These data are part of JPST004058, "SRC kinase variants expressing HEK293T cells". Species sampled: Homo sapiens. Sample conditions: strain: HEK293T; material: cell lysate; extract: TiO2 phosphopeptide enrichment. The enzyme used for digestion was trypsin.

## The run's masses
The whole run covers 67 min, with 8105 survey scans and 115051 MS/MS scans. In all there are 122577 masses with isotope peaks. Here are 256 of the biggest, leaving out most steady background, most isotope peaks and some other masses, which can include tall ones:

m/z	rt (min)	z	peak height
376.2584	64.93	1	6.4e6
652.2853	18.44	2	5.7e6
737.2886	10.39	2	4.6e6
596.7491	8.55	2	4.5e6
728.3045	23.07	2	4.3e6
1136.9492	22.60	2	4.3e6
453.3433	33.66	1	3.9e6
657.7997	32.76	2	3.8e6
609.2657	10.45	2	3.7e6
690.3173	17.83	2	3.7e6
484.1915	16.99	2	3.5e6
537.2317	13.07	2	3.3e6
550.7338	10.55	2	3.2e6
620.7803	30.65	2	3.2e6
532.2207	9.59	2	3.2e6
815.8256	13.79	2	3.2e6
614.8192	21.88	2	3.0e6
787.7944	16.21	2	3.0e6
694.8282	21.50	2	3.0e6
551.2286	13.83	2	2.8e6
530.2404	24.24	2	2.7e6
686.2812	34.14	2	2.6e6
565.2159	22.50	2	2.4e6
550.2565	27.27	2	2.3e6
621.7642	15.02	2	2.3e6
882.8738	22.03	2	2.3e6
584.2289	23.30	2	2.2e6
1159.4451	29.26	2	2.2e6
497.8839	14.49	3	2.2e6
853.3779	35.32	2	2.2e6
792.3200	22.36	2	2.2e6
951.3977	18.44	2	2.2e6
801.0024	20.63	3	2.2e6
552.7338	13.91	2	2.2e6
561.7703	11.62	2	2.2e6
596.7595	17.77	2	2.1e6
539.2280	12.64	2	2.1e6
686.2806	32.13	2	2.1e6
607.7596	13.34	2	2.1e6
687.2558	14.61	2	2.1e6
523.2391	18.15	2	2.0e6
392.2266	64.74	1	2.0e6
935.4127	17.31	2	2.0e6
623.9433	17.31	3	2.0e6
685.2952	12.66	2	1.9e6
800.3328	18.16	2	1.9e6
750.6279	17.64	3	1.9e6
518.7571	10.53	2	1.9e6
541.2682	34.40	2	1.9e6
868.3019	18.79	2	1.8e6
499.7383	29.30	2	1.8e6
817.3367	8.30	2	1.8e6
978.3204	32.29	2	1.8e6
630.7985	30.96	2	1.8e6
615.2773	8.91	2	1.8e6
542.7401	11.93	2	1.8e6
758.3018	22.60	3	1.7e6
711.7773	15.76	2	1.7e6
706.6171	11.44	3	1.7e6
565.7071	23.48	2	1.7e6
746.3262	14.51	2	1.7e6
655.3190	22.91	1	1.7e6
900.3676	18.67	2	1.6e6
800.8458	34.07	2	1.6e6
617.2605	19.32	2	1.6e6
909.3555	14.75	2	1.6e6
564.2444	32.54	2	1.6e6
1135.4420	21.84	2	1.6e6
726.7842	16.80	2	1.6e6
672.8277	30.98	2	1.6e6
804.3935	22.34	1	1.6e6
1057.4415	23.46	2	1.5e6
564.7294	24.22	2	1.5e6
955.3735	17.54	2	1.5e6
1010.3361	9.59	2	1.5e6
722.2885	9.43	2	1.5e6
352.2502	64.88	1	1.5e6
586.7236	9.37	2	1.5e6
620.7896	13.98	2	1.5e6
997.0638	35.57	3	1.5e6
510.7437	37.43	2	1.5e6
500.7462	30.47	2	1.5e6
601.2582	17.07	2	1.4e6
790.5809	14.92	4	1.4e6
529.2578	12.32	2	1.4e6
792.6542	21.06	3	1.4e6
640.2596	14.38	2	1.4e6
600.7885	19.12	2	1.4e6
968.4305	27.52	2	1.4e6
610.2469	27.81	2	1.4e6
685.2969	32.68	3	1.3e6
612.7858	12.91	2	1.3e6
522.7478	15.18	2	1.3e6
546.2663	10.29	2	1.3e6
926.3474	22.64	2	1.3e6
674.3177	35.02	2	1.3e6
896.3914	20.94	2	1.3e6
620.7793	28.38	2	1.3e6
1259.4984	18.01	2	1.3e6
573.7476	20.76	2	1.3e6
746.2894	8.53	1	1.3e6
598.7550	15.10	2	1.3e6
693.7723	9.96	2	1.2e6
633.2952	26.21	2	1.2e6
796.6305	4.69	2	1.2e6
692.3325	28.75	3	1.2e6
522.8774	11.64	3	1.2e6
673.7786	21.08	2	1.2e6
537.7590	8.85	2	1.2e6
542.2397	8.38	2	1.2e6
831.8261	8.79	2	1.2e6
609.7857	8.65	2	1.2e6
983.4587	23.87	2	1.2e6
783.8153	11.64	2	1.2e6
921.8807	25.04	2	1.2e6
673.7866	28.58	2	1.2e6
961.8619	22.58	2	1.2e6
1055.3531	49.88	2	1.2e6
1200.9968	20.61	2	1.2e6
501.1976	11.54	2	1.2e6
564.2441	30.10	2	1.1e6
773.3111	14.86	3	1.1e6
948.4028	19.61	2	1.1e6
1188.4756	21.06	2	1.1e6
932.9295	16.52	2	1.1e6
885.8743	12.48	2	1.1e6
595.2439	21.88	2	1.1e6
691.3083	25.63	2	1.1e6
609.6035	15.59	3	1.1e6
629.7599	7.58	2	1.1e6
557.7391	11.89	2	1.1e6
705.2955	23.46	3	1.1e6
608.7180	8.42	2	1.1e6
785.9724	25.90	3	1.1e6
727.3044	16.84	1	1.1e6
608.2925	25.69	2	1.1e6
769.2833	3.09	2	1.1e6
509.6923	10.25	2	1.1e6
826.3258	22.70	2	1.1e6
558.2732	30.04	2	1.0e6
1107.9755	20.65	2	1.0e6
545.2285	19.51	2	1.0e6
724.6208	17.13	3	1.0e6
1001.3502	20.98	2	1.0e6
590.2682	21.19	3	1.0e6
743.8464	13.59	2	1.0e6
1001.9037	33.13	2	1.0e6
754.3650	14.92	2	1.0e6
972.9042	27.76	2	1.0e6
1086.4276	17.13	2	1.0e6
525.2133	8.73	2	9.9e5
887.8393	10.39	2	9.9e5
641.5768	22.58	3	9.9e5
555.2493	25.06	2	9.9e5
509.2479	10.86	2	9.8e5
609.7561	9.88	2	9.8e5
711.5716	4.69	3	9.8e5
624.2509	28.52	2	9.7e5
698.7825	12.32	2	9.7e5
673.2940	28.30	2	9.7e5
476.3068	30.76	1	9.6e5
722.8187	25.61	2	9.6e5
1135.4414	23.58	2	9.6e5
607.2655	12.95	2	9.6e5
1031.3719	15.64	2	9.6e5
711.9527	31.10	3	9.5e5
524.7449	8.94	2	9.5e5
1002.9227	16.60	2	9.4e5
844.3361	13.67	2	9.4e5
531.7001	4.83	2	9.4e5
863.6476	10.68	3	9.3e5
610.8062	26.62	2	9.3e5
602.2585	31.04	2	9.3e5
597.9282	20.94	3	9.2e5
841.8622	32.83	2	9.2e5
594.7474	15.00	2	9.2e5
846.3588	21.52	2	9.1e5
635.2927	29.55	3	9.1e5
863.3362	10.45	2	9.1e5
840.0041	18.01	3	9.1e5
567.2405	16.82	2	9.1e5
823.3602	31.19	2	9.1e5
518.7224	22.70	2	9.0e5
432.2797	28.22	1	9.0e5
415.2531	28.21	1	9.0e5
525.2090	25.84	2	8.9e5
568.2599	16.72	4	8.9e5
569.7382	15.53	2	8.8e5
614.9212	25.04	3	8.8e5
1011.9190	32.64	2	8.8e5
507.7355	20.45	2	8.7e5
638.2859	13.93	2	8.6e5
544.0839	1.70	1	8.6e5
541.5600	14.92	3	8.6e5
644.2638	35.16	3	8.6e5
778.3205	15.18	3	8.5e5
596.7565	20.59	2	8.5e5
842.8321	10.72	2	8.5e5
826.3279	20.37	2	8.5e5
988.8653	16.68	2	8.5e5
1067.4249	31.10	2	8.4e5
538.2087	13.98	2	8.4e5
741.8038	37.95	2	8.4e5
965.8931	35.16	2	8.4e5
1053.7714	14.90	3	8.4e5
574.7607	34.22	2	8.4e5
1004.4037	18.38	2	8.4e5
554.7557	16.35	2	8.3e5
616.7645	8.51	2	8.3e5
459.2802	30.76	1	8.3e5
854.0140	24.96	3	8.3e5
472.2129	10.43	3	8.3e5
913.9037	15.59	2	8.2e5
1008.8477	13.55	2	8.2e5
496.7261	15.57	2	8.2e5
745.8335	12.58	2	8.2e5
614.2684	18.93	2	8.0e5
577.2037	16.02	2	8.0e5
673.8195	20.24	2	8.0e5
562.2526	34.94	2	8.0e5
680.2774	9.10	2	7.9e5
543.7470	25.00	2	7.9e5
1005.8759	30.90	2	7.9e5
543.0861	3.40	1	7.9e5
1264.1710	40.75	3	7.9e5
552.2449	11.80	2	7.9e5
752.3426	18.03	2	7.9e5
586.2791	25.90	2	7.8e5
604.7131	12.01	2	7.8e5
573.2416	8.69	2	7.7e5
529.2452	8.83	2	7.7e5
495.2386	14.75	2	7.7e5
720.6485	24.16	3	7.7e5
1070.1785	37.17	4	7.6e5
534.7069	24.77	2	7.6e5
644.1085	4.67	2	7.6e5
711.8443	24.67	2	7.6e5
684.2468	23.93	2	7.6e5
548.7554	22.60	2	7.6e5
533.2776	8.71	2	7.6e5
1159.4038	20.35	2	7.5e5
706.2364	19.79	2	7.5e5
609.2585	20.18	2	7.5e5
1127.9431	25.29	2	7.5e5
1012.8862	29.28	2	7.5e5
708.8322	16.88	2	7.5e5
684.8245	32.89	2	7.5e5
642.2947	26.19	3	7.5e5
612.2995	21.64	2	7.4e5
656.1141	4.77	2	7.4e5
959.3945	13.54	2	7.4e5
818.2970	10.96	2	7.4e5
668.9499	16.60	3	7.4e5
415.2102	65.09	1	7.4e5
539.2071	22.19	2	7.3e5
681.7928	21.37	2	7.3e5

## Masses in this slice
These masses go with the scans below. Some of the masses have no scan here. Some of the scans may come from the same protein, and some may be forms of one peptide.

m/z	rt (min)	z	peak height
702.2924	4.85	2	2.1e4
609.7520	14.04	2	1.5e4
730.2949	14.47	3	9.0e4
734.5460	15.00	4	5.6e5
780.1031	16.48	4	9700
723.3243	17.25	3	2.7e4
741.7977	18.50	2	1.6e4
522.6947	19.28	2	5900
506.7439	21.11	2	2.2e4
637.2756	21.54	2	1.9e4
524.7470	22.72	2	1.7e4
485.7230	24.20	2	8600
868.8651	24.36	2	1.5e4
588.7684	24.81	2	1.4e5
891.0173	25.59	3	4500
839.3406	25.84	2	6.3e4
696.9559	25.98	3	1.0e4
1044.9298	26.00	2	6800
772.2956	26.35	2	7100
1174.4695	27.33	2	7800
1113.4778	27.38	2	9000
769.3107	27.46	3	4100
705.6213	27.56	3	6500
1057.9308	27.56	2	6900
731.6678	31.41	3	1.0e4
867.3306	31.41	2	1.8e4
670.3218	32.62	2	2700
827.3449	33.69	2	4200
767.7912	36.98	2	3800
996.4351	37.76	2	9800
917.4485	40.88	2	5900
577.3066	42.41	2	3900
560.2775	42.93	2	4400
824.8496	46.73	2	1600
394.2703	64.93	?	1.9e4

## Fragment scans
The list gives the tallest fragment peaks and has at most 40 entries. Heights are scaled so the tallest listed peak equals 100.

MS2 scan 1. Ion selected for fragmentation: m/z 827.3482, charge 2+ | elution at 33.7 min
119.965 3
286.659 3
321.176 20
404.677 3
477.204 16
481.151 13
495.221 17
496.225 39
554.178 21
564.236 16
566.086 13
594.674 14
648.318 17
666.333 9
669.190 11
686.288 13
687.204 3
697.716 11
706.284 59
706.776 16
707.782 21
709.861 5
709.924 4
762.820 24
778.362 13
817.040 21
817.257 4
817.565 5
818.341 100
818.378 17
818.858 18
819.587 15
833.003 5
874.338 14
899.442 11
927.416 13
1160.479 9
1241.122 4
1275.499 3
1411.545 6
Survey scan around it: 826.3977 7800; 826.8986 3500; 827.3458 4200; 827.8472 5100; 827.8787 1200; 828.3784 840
Candidate peptides:
  EIHDGLDFYY[Phospho]SSK	moderate, 65%
  EIHDGLDFY[Phospho]YSSK	very low, 30%
Protein: 60S ribosomal export protein NMD3 (NMD3, Q96D46)
Annotation, assuming the first: y3 321.18; b4-H2O 477.20; b4 495.22; internal DFYY[Phospho] 669.19; y11^2 706.28; y12^2 762.82; parent-H3PO4^2 778.36; parent-H2O^2 818.34; y6 874.34; b8 927.42; y11 1411.55

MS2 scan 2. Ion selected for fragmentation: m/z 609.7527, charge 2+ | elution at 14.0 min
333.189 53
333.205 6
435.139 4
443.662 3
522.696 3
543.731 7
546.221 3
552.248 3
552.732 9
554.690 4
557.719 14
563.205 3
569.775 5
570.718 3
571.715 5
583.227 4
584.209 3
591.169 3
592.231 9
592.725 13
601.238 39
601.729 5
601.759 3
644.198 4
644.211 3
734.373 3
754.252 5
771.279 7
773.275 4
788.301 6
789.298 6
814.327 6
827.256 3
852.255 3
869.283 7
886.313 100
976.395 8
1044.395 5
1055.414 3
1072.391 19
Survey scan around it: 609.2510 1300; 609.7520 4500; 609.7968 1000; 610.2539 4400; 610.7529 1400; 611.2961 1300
Candidate peptides:
  NQY[Phospho]REDWK	very high, 99%
Protein: DNA topoisomerase 1 (TOP1, P11387)
Annotation: y2 333.19; b6-NH3^2 435.14; b6^2 443.66; y7-H2O^2 543.73; y7^2 552.73; parent-NH3^2 601.24; internal Y[Phospho]RED 644.21; b5-NH3 754.25; b5 771.28; b6-NH3 869.28; b6 886.31; y6 976.40; a7 1044.40; b7 1072.39

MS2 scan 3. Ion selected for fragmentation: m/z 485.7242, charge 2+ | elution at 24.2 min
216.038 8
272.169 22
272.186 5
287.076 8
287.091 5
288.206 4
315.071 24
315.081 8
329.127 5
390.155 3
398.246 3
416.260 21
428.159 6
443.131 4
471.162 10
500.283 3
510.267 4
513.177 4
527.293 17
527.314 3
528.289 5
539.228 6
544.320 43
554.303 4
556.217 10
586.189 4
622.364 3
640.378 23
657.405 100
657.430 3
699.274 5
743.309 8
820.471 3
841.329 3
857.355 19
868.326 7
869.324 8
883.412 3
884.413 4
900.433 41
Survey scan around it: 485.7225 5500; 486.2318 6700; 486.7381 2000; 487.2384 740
Candidate peptides:
  LNY[Phospho]LDPR	high, 90%
Protein: DNA topoisomerase 1 (TOP1, P11387) (or a close relative)
Annotation: y2 272.17; b3 471.16; y4 500.28; b5 699.27; y5 743.31; y6 857.36

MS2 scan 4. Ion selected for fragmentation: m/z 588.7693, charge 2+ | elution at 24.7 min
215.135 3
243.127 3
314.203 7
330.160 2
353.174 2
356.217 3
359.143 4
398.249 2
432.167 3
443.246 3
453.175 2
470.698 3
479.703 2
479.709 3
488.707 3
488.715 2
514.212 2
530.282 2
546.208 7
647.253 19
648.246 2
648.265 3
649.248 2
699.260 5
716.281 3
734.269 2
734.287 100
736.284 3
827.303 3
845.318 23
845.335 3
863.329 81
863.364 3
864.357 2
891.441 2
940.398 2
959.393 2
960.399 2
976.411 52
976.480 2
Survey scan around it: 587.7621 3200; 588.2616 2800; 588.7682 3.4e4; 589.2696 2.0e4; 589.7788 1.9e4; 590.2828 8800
Candidate peptides:
  SLLESTY[Phospho]QR	very high, 99%
Protein: Paired amphipathic helix protein Sin3a (SIN3A, Q96ST3)
Annotation: b3 314.20; internal LLE 356.22; y6^2 432.17; b4 443.25; y7-H2O^2 479.70; y7^2 488.71; b5 530.28; y3 546.21; y4 647.25; y5-H2O 716.28; y5 734.29; y6-H2O 845.32; y6 863.33; y7-NH3 959.39; y7 976.41

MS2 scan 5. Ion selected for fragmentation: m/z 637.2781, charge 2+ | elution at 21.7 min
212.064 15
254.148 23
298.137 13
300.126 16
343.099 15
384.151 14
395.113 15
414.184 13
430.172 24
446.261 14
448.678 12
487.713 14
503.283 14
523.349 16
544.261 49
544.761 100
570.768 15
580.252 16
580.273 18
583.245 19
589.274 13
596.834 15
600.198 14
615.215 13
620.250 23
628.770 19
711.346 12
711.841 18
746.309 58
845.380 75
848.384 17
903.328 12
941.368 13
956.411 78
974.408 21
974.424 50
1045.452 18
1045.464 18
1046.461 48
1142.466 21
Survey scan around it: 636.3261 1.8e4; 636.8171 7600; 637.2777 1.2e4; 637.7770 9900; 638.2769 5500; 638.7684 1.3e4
Candidate peptides:
  NNAEVY[Phospho]GIADK	very high, 99%
Protein: Trimethylguanosine synthase (TGS1, Q96RS0)
Annotation: b2-NH3 212.06; b3 300.13; y7-H2O^2 414.18; y4 446.26; y8^2 487.71; y5 503.28; y10^2 580.25; parent-NH3^2 628.77; y6 746.31; y7 845.38; b8 941.37; y8-H2O 956.41; y8 974.42; y9 1045.46; y10-NH3 1142.47

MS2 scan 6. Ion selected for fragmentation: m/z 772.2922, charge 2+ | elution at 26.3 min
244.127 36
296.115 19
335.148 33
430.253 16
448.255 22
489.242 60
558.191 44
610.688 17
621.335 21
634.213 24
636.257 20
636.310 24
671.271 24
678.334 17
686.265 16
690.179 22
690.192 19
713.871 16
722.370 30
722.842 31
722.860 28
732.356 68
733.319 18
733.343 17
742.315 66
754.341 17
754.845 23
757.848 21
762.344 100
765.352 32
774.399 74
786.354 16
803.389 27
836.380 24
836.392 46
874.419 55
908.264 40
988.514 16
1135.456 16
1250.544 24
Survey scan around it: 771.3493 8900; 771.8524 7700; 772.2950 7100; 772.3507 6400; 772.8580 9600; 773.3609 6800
Candidate peptides:
  DGYY[Phospho]EAEFGQER	moderate, 75%
  DGY[Phospho]YEAEFGQER	very low, 10%
Protein: Proto-oncogene c-Rel (REL, Q04864)
Annotation, assuming the first: y4 489.24; y5 636.31; y10^2 686.27; b5-H2O 690.18; y6 765.35; y7 836.39; b7 908.26

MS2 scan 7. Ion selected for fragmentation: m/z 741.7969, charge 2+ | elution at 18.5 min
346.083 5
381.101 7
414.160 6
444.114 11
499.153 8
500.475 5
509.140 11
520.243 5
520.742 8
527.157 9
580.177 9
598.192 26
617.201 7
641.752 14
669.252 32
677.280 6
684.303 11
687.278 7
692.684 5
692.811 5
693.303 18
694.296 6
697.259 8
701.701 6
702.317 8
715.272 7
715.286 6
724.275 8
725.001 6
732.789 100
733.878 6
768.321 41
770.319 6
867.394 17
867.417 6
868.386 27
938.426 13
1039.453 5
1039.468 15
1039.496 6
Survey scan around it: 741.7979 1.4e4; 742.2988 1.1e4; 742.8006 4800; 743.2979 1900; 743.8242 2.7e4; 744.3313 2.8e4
Candidate peptides:
  EAY[Phospho]TAVVY[Phospho]HNR	very high, 99%
Protein: Dedicator of cytokinesis protein 7 (DOCK7, Q96N67)
Annotation: b3 444.11; y8^2 520.24; b4-H2O 527.16; b5-H2O 598.19; y9^2 641.75; y4 669.25; y10^2 677.28; a6 687.28; parent-H3PO4^2 692.81; b6-H2O 697.26; b6 715.27; parent-H2O^2 732.79; y5 768.32; y6 867.39; y7 938.43; y8 1039.47

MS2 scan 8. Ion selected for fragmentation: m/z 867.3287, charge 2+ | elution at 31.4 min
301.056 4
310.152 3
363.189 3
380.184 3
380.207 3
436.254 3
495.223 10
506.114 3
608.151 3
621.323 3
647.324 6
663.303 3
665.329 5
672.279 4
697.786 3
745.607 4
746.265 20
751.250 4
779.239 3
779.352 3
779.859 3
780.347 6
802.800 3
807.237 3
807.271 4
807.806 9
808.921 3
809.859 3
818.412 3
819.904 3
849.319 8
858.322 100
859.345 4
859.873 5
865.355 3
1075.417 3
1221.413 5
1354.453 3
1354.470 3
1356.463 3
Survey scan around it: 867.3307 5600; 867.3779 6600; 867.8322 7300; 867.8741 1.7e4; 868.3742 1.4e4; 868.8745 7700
Candidate peptides:
  EIHDGLDFY[Phospho]Y[Phospho]SSK	low, 40%
  EIHDGLDFY[Phospho]YSS[Phospho]K	very low, 20%
  EIHDGLDFY[Phospho]YS[Phospho]SK	very low, 15%
  EIHDGLDFYY[Phospho]SS[Phospho]K	very low, 10%
  none of these	very low, 15%
Protein: 60S ribosomal export protein NMD3 (NMD3, Q96D46)
Annotation, assuming the first: b4 495.22; b6-H2O 647.32; b6 665.33; y11^2 746.27; b7 780.35; y12^2 802.80; y5 807.24; parent-H2O^2 858.32; y9-H2O 1221.41; y10 1354.47

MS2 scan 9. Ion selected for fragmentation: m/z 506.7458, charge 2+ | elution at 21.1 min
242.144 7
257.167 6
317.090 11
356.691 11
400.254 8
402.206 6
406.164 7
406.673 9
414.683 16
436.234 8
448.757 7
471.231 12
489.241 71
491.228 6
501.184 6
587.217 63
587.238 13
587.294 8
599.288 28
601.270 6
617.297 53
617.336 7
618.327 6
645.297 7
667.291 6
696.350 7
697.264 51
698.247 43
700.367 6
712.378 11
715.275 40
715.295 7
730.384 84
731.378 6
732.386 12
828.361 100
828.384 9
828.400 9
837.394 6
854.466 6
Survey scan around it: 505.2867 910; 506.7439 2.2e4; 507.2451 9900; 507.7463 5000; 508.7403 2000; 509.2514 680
Candidate peptides:
  ALLQSS[Phospho]ASR	low, 55%
  ALLQSSAS[Phospho]R	low, 45%
Protein: Proliferation-associated protein 2G4 (PA2G4, Q9UQ80)
Annotation, assuming the first: y4-H3PO4 402.21; y7^2 414.68; y5-H3PO4 489.24; y5 587.22; y6-H3PO4 617.30; y6-H2O 697.26; y6-NH3 698.25; y6 715.28; y7-H3PO4 730.38; y7 828.36

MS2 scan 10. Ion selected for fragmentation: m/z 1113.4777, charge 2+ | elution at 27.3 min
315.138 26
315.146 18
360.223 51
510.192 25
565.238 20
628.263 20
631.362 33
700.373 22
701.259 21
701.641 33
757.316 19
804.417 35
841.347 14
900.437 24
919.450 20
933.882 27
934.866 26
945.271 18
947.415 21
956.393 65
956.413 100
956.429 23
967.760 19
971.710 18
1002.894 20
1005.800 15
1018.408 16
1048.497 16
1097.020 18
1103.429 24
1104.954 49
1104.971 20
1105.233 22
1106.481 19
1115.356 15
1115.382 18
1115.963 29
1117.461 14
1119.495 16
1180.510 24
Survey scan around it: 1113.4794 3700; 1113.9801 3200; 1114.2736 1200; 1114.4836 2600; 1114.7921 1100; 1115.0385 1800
Candidate peptides:
  WQPDTEEEYEDSSGNVVNK	high, 90%
Protein: Splicing factor 3A subunit 3 (SF3A3, Q12874)
Annotation: b2 315.15; y3 360.22; b4-NH3 510.19; b5 628.26; y7-NH3 700.37; internal PDTEEE 701.26; b6 757.32; y8 804.42; y15-H2O^2 841.35; y9 919.45; y17-H2O^2 947.42; y17^2 956.41; y10 1048.50; parent-NH3^2 1104.97

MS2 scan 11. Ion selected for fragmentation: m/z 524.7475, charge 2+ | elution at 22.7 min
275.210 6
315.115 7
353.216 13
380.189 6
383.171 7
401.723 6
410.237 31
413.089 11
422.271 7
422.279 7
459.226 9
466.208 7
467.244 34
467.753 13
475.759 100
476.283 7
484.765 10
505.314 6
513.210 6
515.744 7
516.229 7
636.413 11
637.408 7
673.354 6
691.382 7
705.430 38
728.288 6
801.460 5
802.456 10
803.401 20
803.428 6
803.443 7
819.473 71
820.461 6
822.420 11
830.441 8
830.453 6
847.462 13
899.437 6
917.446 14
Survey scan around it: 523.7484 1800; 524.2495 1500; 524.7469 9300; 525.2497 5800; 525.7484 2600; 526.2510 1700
Candidate peptides:
  MNS[Phospho]LTFKK	moderate, 80%
  MNSLT[Phospho]FKK	very low, 15%
Protein: Dedicator of cytokinesis protein 7 (DOCK7, Q96N67)
Annotation, assuming the first: y2 275.21; b3-H3PO4 315.12; y6-H3PO4^2 353.22; y7-H3PO4^2 410.24; b3 413.09; y3 422.28; y7^2 459.23; parent-H3PO4^2 475.76; y4-H2O 505.31; parent-H2O^2 515.74; parent-NH3^2 516.23; y5 636.41; y6-H3PO4 705.43; y6 803.40; y7-H3PO4 819.47; y7-H2O 899.44; y7 917.45

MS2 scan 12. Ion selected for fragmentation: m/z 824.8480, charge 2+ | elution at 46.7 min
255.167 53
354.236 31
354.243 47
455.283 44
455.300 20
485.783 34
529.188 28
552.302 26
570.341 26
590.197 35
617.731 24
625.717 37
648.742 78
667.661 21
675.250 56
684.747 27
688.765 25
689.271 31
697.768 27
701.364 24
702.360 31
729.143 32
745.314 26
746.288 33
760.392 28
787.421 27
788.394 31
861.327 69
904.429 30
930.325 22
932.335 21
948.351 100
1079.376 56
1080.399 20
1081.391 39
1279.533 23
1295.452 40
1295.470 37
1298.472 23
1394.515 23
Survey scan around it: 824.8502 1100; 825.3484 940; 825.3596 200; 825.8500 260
Candidate peptides: no reliable match

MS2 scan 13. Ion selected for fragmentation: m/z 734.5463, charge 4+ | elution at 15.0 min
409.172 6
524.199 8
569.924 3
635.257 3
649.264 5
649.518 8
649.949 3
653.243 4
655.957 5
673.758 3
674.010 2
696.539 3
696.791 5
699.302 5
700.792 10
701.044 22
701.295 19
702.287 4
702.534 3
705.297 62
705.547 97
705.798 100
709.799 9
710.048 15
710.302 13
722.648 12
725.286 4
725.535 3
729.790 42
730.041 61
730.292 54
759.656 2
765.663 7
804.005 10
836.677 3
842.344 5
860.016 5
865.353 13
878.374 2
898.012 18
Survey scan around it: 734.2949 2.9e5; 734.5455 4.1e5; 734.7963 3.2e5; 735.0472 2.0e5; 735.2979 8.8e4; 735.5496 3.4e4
Candidate peptides: unknown

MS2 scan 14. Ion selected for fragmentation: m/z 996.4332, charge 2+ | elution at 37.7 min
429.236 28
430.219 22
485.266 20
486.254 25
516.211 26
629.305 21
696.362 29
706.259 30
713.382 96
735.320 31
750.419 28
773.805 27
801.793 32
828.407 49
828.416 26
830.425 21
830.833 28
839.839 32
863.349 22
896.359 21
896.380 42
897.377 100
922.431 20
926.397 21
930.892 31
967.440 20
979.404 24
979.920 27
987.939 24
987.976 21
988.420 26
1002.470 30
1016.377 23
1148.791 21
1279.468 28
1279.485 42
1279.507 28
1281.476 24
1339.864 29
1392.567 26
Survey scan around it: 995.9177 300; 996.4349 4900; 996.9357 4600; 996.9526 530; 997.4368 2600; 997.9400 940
Candidate peptides:
  SLLDGNIDSSQY[Phospho]EDSLR	moderate, 80%
  SLLDGNIDSSQYEDS[Phospho]LR	very low, 10%
Protein: Paired amphipathic helix protein Sin3a (SIN3A, Q96ST3)
Annotation, assuming the first: b4 429.24; b5 486.25; b7-NH3 696.36; b7 713.38; y13-NH3^2 773.81; b8 828.41; y14-H2O^2 830.83; y14^2 839.84; y15^2 896.38; parent-NH3^2 987.94; b10 1002.47; y10 1279.49; y11 1392.57

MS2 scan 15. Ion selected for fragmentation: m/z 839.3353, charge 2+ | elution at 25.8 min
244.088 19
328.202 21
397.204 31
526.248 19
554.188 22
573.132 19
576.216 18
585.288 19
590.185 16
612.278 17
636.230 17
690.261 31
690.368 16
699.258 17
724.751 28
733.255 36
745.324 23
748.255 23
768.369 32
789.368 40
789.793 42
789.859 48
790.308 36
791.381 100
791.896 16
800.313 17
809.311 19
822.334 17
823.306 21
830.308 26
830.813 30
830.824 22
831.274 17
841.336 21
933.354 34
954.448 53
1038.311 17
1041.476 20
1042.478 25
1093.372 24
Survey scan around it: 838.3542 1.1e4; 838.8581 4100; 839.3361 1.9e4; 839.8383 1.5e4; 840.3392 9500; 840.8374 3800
Candidate peptides:
  VLNEEC[Carbamidomethyl]DQNWY[Phospho]K	very high, 99%
Protein: Growth factor receptor-bound protein 2 (GRB2, P62993)
Annotation: y3 576.22; b5 585.29; y4 690.26; y10-NH3^2 724.75; y10^2 733.26; b6 745.32; y11^2 789.79; parent-NH3^2 830.82; y6 933.35; y7 1093.37

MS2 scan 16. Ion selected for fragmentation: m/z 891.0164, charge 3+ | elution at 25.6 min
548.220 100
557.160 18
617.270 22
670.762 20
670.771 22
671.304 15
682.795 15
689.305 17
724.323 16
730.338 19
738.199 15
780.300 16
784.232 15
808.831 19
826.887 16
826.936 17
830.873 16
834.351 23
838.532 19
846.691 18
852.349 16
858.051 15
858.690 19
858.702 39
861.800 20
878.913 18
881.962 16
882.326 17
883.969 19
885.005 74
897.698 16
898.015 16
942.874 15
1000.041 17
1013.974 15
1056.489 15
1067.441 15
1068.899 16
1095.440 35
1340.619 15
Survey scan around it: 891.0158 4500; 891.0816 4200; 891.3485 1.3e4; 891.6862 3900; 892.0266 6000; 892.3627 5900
Candidate peptides:
  S[Phospho]RSLSNS[Phospho]NPDISGTPTS[Phospho]PDDEVR	very low, 10%
  SRSLS[Phospho]NS[Phospho]NPDISGTPTS[Phospho]PDDEVR	very low, 5%
  SRS[Phospho]LSNS[Phospho]NPDISGTPTS[Phospho]PDDEVR	very low, 5%
  S[Phospho]RSLS[Phospho]NSNPDISGTPTS[Phospho]PDDEVR	very low, 5%
  none of these	moderate, 75%
Protein: Dedicator of cytokinesis protein 7 (DOCK7, Q96N67), if the peptide is right
Annotation, assuming the first: y9^2 548.22; b11-H3PO4^2 617.27; y12^2 670.77; b13-H3PO4^2 689.31; y6 730.34; b14-NH3^2 780.30; parent-H2O^3 885.01; b19-NH3^2 1068.90; y9 1095.44

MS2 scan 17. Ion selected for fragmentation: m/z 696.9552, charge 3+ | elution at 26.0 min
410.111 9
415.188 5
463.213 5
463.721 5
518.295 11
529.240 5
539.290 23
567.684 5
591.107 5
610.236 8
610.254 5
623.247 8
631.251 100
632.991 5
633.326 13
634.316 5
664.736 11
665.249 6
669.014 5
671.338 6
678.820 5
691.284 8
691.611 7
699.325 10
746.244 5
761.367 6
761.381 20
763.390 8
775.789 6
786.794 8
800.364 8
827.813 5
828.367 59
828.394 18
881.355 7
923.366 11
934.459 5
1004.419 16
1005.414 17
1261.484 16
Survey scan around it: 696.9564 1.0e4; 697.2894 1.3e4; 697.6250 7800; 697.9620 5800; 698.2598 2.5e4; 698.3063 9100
Candidate peptides:
  DGRPLC[Carbamidomethyl]EPC[Carbamidomethyl]Y[Phospho]QDTLER	very high, 99%
Protein: Filamin-binding LIM protein 1 (FBLIM1, Q8WUP2)
Annotation: b8^2 463.21; y4 518.30; b5 539.29; y9^2 631.25; y5 633.33; b10^2 664.74; parent-NH3^3 691.28; b6 699.33; y6 761.38; y11^2 775.79; b13-H2O^2 827.81; b7 828.37; y7 1004.42; y7 13C 1005.41; y9 1261.48

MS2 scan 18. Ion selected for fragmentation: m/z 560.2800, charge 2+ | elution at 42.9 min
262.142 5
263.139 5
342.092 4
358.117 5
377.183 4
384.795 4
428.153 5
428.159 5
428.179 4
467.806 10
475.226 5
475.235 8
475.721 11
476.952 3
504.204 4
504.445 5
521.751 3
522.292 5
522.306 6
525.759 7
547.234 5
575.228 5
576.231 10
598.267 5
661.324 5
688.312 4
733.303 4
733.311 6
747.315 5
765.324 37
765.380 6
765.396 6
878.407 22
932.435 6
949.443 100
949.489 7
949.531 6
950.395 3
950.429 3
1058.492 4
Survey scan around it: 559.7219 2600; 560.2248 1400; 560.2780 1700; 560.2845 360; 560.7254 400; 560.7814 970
Candidate peptides:
  AVALY[Phospho]FIDK	very high, 99%
Protein: DNA topoisomerase 1 (TOP1, P11387) (or a close relative)
Annotation: y2 262.14; internal ALY[Phospho] 428.16; y7^2 475.23; y4 522.29; internal ALY[Phospho]F 575.23; b5 598.27; y5-H2O 747.32; y5 765.32; y6 878.41; y7 949.44

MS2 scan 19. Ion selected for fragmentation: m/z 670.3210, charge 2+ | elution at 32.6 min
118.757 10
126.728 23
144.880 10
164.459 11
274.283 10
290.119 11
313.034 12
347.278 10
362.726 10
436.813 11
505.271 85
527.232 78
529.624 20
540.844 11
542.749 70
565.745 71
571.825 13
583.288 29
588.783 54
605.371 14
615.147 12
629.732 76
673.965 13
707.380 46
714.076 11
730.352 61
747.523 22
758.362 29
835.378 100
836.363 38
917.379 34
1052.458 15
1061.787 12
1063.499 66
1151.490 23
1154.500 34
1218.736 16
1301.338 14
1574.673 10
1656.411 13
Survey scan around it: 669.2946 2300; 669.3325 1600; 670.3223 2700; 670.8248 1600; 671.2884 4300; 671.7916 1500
Candidate peptides:
  YLDLHDC[Carbamidomethyl]YLK	very high, 98%
Protein: Splicing factor 3A subunit 3 (SF3A3, Q12874)
Annotation: b4 505.27; y4 583.29; y9^2 588.78; y6 835.38; b7 917.38; y8 1063.50

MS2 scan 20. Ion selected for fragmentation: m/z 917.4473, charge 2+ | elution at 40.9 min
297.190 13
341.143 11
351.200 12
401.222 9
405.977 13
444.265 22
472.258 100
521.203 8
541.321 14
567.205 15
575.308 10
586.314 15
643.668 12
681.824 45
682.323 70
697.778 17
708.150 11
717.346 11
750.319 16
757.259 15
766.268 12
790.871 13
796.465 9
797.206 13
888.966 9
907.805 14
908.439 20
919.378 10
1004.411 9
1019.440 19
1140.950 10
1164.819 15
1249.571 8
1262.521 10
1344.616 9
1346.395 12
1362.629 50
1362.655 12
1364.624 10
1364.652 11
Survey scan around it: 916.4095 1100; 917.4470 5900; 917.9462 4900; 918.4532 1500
Candidate peptides:
  GPVFAPPY[Phospho]EPLPENVK	high, 90%
Protein: DNA topoisomerase 1 (TOP1, P11387)
Annotation: b4 401.22; a5 444.27; b5 472.26; y5 586.31; y11^2 681.82; y11^2 13C 682.32; y12^2 717.35; y13^2 790.87; y7 796.47; parent-H2O^2 908.44; y11-H2O 1344.62; y11 1362.63

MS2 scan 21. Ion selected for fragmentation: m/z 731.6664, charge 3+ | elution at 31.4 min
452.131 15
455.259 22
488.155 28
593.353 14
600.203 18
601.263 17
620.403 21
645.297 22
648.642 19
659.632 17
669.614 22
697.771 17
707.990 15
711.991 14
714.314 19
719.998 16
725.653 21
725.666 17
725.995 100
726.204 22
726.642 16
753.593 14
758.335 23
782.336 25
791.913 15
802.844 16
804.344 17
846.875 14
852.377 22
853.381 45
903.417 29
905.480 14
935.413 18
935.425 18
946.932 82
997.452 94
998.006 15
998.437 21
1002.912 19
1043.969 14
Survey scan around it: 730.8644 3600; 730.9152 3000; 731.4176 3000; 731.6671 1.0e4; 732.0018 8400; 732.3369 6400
Candidate peptides:
  AQTSLESQFTDRY[Phospho]PDNLK	high, 90%
Protein: Thyroid transcription factor 1-associated protein 26 (CCDC59, Q9P031)
Annotation: y9^2 601.26; y17^3 707.99; parent-H2O^3 725.67; parent-NH3^3 726.00; y12^2 782.34; b13^2 804.34; y13^2 846.88; y14^2 903.42; y15^2 946.93; y16^2 997.45

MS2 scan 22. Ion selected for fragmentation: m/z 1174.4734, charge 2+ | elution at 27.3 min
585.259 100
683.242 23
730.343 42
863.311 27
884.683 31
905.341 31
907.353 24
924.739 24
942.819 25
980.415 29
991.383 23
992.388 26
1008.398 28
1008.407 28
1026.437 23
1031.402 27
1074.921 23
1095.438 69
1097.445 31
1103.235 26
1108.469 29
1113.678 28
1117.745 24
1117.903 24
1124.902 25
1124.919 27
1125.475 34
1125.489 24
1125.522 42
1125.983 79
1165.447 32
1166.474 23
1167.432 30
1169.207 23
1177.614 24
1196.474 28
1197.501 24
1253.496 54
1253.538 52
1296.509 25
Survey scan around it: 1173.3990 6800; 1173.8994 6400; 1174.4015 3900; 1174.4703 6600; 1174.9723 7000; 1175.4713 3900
Candidate peptides:
  S[Phospho]LSNSNPDISGTPTS[Phospho]PDDEVR	low, 40%
  SLSNS[Phospho]NPDISGTPTS[Phospho]PDDEVR	very low, 30%
  SLS[Phospho]NSNPDISGTPTS[Phospho]PDDEVR	very low, 15%
  none of these	very low, 15%
Protein: Dedicator of cytokinesis protein 7 (DOCK7, Q96N67)
Annotation, assuming the first: b6-H3PO4 585.26; b6 683.24; y6 730.34; a9 980.42; b9-NH3 991.38; b9-NH3 13C 992.39; b9 1008.41; b10 1095.44; parent-H3PO4^2 1125.48; parent-H3PO4^2 13C 1125.98; parent-H2O^2 1165.45; y10 1196.47; b12 1253.50

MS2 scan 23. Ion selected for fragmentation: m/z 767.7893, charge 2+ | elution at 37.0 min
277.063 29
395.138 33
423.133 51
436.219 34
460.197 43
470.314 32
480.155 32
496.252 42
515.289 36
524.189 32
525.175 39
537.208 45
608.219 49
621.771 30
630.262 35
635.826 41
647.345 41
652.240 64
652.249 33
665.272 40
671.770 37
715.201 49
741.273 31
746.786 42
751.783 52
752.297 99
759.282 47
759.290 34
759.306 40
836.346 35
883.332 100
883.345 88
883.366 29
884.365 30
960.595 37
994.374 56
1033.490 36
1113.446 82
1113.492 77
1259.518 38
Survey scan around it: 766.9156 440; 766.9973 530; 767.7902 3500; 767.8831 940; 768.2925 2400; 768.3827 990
Candidate peptides:
  C[Carbamidomethyl]DFTQMSQY[Phospho]FK	very high, 99%
Protein: DNA topoisomerase 1 (TOP1, P11387)
Annotation: a3 395.14; b3 423.13; b4 524.19; y3 537.21; y9^2 630.26; b5 652.24; y4 665.27; y5 752.30; parent-NH3^2 759.28; y6 883.35; y7-NH3 994.37; y9 1259.52

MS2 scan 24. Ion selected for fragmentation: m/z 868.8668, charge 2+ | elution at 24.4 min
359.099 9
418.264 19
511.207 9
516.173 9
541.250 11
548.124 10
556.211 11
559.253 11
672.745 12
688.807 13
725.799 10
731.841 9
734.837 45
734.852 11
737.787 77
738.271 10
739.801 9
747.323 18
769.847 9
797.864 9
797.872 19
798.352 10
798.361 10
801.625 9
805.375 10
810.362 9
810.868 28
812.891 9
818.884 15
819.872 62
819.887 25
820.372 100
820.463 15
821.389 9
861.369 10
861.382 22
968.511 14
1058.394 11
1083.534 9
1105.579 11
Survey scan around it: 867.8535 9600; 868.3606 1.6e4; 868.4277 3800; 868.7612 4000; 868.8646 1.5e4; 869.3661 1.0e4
Candidate peptides:
  TS[Phospho]PC[Carbamidomethyl]QDSSVNYGITK	moderate, 80%
  T[Phospho]SPC[Carbamidomethyl]QDSSVNYGITK	very low, 10%
Protein: ALX homeobox protein 1 (ALX1, Q15699)
Annotation, assuming the first: y4 418.26; b5-H3PO4 556.21; y13^2 734.84; parent-H3PO4^2 819.87; parent-H3PO4^2 13C 820.37; y9 968.51; y10 1083.53

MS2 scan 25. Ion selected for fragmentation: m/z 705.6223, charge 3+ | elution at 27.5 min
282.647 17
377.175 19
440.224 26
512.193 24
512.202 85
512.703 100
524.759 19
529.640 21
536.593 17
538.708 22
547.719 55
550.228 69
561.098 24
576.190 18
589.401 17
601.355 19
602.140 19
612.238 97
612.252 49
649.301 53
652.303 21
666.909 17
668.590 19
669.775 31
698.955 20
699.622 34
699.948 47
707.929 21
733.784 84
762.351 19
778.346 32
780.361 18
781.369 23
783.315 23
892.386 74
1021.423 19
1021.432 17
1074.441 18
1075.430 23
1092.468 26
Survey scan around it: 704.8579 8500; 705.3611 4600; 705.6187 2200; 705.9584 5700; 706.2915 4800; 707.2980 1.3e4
Candidate peptides:
  DPARDPQY[Phospho]AENEVDEMR	very high, 99%
Protein: Cytoplasmic dynein 2 light intermediate chain 1 (DYNC2LI1, Q8TCX1)
Annotation: b4 440.22; b8^2 512.20; b8^2 13C 512.70; b9-H2O^2 538.71; b9^2 547.72; y4 550.23; b10^2 612.24; y5 649.30; b6 652.30; parent-H2O^3 699.62; parent-NH3^3 699.95; b12^2 733.78; b7-H2O 762.35; y6 778.35; b7 780.36; b13^2 783.32; y7 892.39; y8 1021.42; y9-H2O 1074.44; y9-NH3 1075.43; y9 1092.47

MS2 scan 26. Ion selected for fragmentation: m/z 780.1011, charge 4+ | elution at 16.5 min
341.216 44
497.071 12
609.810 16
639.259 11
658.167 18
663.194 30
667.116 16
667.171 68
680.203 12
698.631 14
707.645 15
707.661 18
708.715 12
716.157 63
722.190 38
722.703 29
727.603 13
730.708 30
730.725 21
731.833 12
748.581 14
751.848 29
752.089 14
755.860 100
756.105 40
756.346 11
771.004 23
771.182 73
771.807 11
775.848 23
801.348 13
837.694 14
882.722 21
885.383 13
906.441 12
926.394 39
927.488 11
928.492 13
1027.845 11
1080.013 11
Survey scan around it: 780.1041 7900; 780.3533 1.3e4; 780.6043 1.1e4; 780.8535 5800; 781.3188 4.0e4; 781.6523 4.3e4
Candidate peptides: no peptide assigned

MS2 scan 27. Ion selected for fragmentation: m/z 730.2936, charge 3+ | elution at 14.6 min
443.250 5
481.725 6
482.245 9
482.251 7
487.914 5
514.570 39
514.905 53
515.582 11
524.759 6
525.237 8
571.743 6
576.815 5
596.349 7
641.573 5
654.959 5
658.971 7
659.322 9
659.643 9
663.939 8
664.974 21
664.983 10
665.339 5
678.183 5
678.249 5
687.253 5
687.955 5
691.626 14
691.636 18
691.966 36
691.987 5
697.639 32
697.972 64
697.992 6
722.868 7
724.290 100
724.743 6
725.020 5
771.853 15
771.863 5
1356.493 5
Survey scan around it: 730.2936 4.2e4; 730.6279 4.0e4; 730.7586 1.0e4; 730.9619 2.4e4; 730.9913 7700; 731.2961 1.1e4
Candidate peptides:
  EAAS[Phospho]S[Phospho]GDDSGRDREPPVQR	very low, 35%
  EAAS[Phospho]SGDDS[Phospho]GRDREPPVQR	very low, 10%
  EAASS[Phospho]GDDS[Phospho]GRDREPPVQR	very low, 10%
  none of these	low, 45%
Protein: HIRA-interacting protein 3 (HIRIP3, Q9BW71), if the peptide is right
Annotation, assuming the first: y9^2 576.82; y5 596.35; parent-H3PO4^3 697.64; parent-H3PO4^3 13C 697.97; parent-H2O^3 724.29

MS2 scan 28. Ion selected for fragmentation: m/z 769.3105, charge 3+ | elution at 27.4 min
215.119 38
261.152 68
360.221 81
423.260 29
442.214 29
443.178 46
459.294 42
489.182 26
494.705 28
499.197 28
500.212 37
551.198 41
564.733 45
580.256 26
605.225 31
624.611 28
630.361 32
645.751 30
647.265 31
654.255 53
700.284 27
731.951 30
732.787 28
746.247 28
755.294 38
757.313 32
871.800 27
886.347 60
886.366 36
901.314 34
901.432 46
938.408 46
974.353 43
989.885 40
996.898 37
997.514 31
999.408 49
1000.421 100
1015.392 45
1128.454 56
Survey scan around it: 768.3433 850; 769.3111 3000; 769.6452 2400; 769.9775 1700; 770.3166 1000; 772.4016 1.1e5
Against scan 10, this peptide measures about 79.97 Da heavier. The peaks in common include scan 10's b6 and y3. Moved by the same mass: scan 10's y9 to 999.41, y10 to 1128.45.
Candidate peptides:
  WQPDTEEEYEDSS[Phospho]GNVVNK	moderate, 75%
  WQPDTEEEYEDS[Phospho]SGNVVNK	very low, 20%
Protein: Splicing factor 3A subunit 3 (SF3A3, Q12874)
Annotation, assuming the first: y2 261.15; y3 360.22; internal PDTE 443.18; y4 459.29; internal TEEE 489.18; y9^2 500.21; internal EEEY 551.20; y10^2 564.73; y6 630.36; b6 757.31; b7 886.37; y9-H3PO4 901.43; y9 999.41; b8 1015.39; y10 1128.45

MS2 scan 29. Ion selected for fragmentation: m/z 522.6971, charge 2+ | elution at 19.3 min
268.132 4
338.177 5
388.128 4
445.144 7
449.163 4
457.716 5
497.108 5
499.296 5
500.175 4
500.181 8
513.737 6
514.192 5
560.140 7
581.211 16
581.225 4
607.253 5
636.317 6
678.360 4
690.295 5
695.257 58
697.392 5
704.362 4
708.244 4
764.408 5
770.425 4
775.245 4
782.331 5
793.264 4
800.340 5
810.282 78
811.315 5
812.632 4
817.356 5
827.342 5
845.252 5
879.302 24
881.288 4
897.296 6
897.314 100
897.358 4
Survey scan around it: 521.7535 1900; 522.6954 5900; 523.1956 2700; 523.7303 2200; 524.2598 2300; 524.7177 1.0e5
Candidate peptides:
  FSDNY[Phospho]YR	moderate, 80%
  FSDNYY[Phospho]R	very low, 20%
Protein: Transcription initiation factor TFIID subunit 2 (TAF2, Q6P1X5)
Annotation, assuming the first: y2 338.18; y6^2 449.16; internal SDNY[Phospho] 560.14; y3 581.21; y4 695.26; y5-NH3 793.26; y5 810.28; y6-H2O 879.30; y6 897.31

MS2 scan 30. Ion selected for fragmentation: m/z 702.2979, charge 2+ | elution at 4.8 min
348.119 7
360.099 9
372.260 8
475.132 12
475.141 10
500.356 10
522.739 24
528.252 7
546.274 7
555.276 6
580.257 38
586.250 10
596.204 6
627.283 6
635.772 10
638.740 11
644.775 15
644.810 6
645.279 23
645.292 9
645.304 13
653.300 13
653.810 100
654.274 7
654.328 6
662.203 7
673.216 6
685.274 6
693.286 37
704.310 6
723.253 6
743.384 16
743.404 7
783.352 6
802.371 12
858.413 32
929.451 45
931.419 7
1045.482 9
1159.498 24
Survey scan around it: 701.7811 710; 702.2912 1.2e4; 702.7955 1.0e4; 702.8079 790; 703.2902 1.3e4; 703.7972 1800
Candidate peptides:
  DEDDADY[Phospho]KPKK	high, 90%
Protein: DNA topoisomerase 1 (TOP1, P11387)
Annotation: b3 360.10; y3 372.26; b4 475.13; y4 500.36; y8^2 522.74; y9^2 580.26; y10-H2O^2 635.77; y10^2 644.78; y10^2 13C 645.28; parent-H3PO4^2 653.30; parent-H2O^2 693.29; y5 743.38; y6 858.41; y7 929.45; y9 1159.50

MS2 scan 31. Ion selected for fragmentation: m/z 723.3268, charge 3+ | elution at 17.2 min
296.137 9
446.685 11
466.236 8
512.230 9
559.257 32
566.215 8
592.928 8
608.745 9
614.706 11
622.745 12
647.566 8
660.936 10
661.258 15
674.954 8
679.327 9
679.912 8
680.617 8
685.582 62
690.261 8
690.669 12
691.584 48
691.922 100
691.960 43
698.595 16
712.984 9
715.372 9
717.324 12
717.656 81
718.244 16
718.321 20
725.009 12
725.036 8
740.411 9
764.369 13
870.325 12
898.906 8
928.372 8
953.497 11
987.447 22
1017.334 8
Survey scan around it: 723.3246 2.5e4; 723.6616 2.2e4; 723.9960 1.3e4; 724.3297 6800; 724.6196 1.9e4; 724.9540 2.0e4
Candidate peptides:
  GHTDTEGRPPS[Phospho]PPPTSTPEK	low, 60%
  none of these	low, 40%
Protein: Heat shock factor protein 1 (HSF1, Q00613), if the peptide is right
Annotation: b3 296.14; b11-H3PO4^2 559.26; parent-H3PO4^3 690.67; y14-H3PO4^2 715.37; parent-H2O^3 717.32; parent-NH3^3 717.66; y14^2 764.37; y9 953.50; y18^2 987.45

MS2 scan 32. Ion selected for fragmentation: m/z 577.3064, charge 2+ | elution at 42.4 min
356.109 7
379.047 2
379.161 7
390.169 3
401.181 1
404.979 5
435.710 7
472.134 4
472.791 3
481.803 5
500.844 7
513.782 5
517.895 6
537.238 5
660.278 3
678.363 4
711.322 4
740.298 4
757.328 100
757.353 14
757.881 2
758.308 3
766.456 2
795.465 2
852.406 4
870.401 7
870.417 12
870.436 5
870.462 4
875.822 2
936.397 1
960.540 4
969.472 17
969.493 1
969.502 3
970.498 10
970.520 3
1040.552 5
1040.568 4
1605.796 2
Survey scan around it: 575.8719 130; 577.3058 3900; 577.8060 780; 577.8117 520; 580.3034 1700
Candidate peptides:
  LAVLPY[Phospho]ELR	very high, 99%
Protein: RNA-binding protein NOB1 (NOB1, Q9ULX3)
Annotation: y5^2 379.16; y6^2 435.71; y4 660.28; y5-NH3 740.30; y5 757.33; y6-H2O 852.41; y6 870.42; y7 969.47

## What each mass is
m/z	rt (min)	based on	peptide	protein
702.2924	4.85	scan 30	DEDDADY[Phospho]KPKK	TOP1
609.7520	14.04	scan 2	NQY[Phospho]REDWK	TOP1
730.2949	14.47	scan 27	EAAS[Phospho]S[Phospho]GDDSGRDREPPVQR (only a guess)	HIRIP3, if the peptide is right
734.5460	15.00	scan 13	unknown	-
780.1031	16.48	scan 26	unknown	-
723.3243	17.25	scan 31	GHTDTEGRPPS[Phospho]PPPTSTPEK (uncertain)	HSF1, if the peptide is right
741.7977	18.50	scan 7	EAY[Phospho]TAVVY[Phospho]HNR	DOCK7
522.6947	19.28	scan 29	FSDNY[Phospho]YR (site uncertain)	TAF2
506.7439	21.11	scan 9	ALLQSS[Phospho]ASR (site uncertain)	PA2G4
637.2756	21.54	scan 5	NNAEVY[Phospho]GIADK	TGS1
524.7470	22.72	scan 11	MNS[Phospho]LTFKK (site uncertain)	DOCK7
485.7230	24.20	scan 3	LNY[Phospho]LDPR	TOP1 (or a close relative)
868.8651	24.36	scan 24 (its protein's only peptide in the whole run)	TS[Phospho]PC[Carbamidomethyl]QDSSVNYGITK (site uncertain)	ALX1 (rests on one peptide)
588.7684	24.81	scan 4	SLLESTY[Phospho]QR	SIN3A
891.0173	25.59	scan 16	S[Phospho]RSLSNS[Phospho]NPDISGTPTS[Phospho]PDDEVR (only a guess)	DOCK7, if the peptide is right
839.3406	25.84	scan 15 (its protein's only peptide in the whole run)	VLNEEC[Carbamidomethyl]DQNWY[Phospho]K	GRB2 (rests on one peptide)
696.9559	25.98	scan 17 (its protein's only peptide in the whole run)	DGRPLC[Carbamidomethyl]EPC[Carbamidomethyl]Y[Phospho]QDTLER	FBLIM1 (rests on one peptide)
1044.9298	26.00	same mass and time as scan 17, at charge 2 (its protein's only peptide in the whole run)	DGRPLC[Carbamidomethyl]EPC[Carbamidomethyl]Y[Phospho]QDTLER	FBLIM1 (rests on one peptide)
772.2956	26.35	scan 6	DGYY[Phospho]EAEFGQER (site uncertain)	REL
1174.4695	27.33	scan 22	S[Phospho]LSNSNPDISGTPTS[Phospho]PDDEVR (site uncertain)	DOCK7
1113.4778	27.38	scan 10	WQPDTEEEYEDSSGNVVNK	SF3A3
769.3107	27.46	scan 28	WQPDTEEEYEDSS[Phospho]GNVVNK (site uncertain)	SF3A3
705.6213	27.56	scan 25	DPARDPQY[Phospho]AENEVDEMR	DYNC2LI1
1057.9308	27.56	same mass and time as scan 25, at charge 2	DPARDPQY[Phospho]AENEVDEMR	DYNC2LI1
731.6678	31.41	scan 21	AQTSLESQFTDRY[Phospho]PDNLK	CCDC59
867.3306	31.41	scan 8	EIHDGLDFY[Phospho]Y[Phospho]SSK (site uncertain)	NMD3
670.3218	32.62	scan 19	YLDLHDC[Carbamidomethyl]YLK	SF3A3
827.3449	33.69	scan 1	EIHDGLDFYY[Phospho]SSK (site uncertain)	NMD3
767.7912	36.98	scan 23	C[Carbamidomethyl]DFTQMSQY[Phospho]FK	TOP1
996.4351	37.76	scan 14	SLLDGNIDSSQY[Phospho]EDSLR (site uncertain)	SIN3A
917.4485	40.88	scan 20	GPVFAPPY[Phospho]EPLPENVK	TOP1
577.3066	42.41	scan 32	LAVLPY[Phospho]ELR	NOB1
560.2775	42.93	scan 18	AVALY[Phospho]FIDK	TOP1 (or a close relative)
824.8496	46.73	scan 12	unknown	-
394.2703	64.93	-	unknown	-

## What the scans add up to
- Scans 2, 3, 18, 20, 23 and 30: 6 peptides of DNA topoisomerase 1 (TOP1, P11387). These scans cover residues 141-151, 224-239, 300-310, 459-466, 476-484 and 721-727 of its 765 residues. 2 of the peptides could also come from a close relative.
- Scans 4 and 14: 2 peptides of Paired amphipathic helix protein Sin3a (SIN3A, Q96ST3). These scans cover residues 968-984 and 1044-1052 of its 1273 residues.
- Scans 7, 11 and 22: 3 peptides of Dedicator of cytokinesis protein 7 (DOCK7, Q96N67). These scans cover residues 614-624, 896-916 and 1381-1388 of its 2140 residues. Scan 16 may belong here too.
- Scans 10, 19 and 28: 2 peptides of Splicing factor 3A subunit 3 (SF3A3, Q12874). These scans cover residues 139-148 and 471-489 of its 501 residues.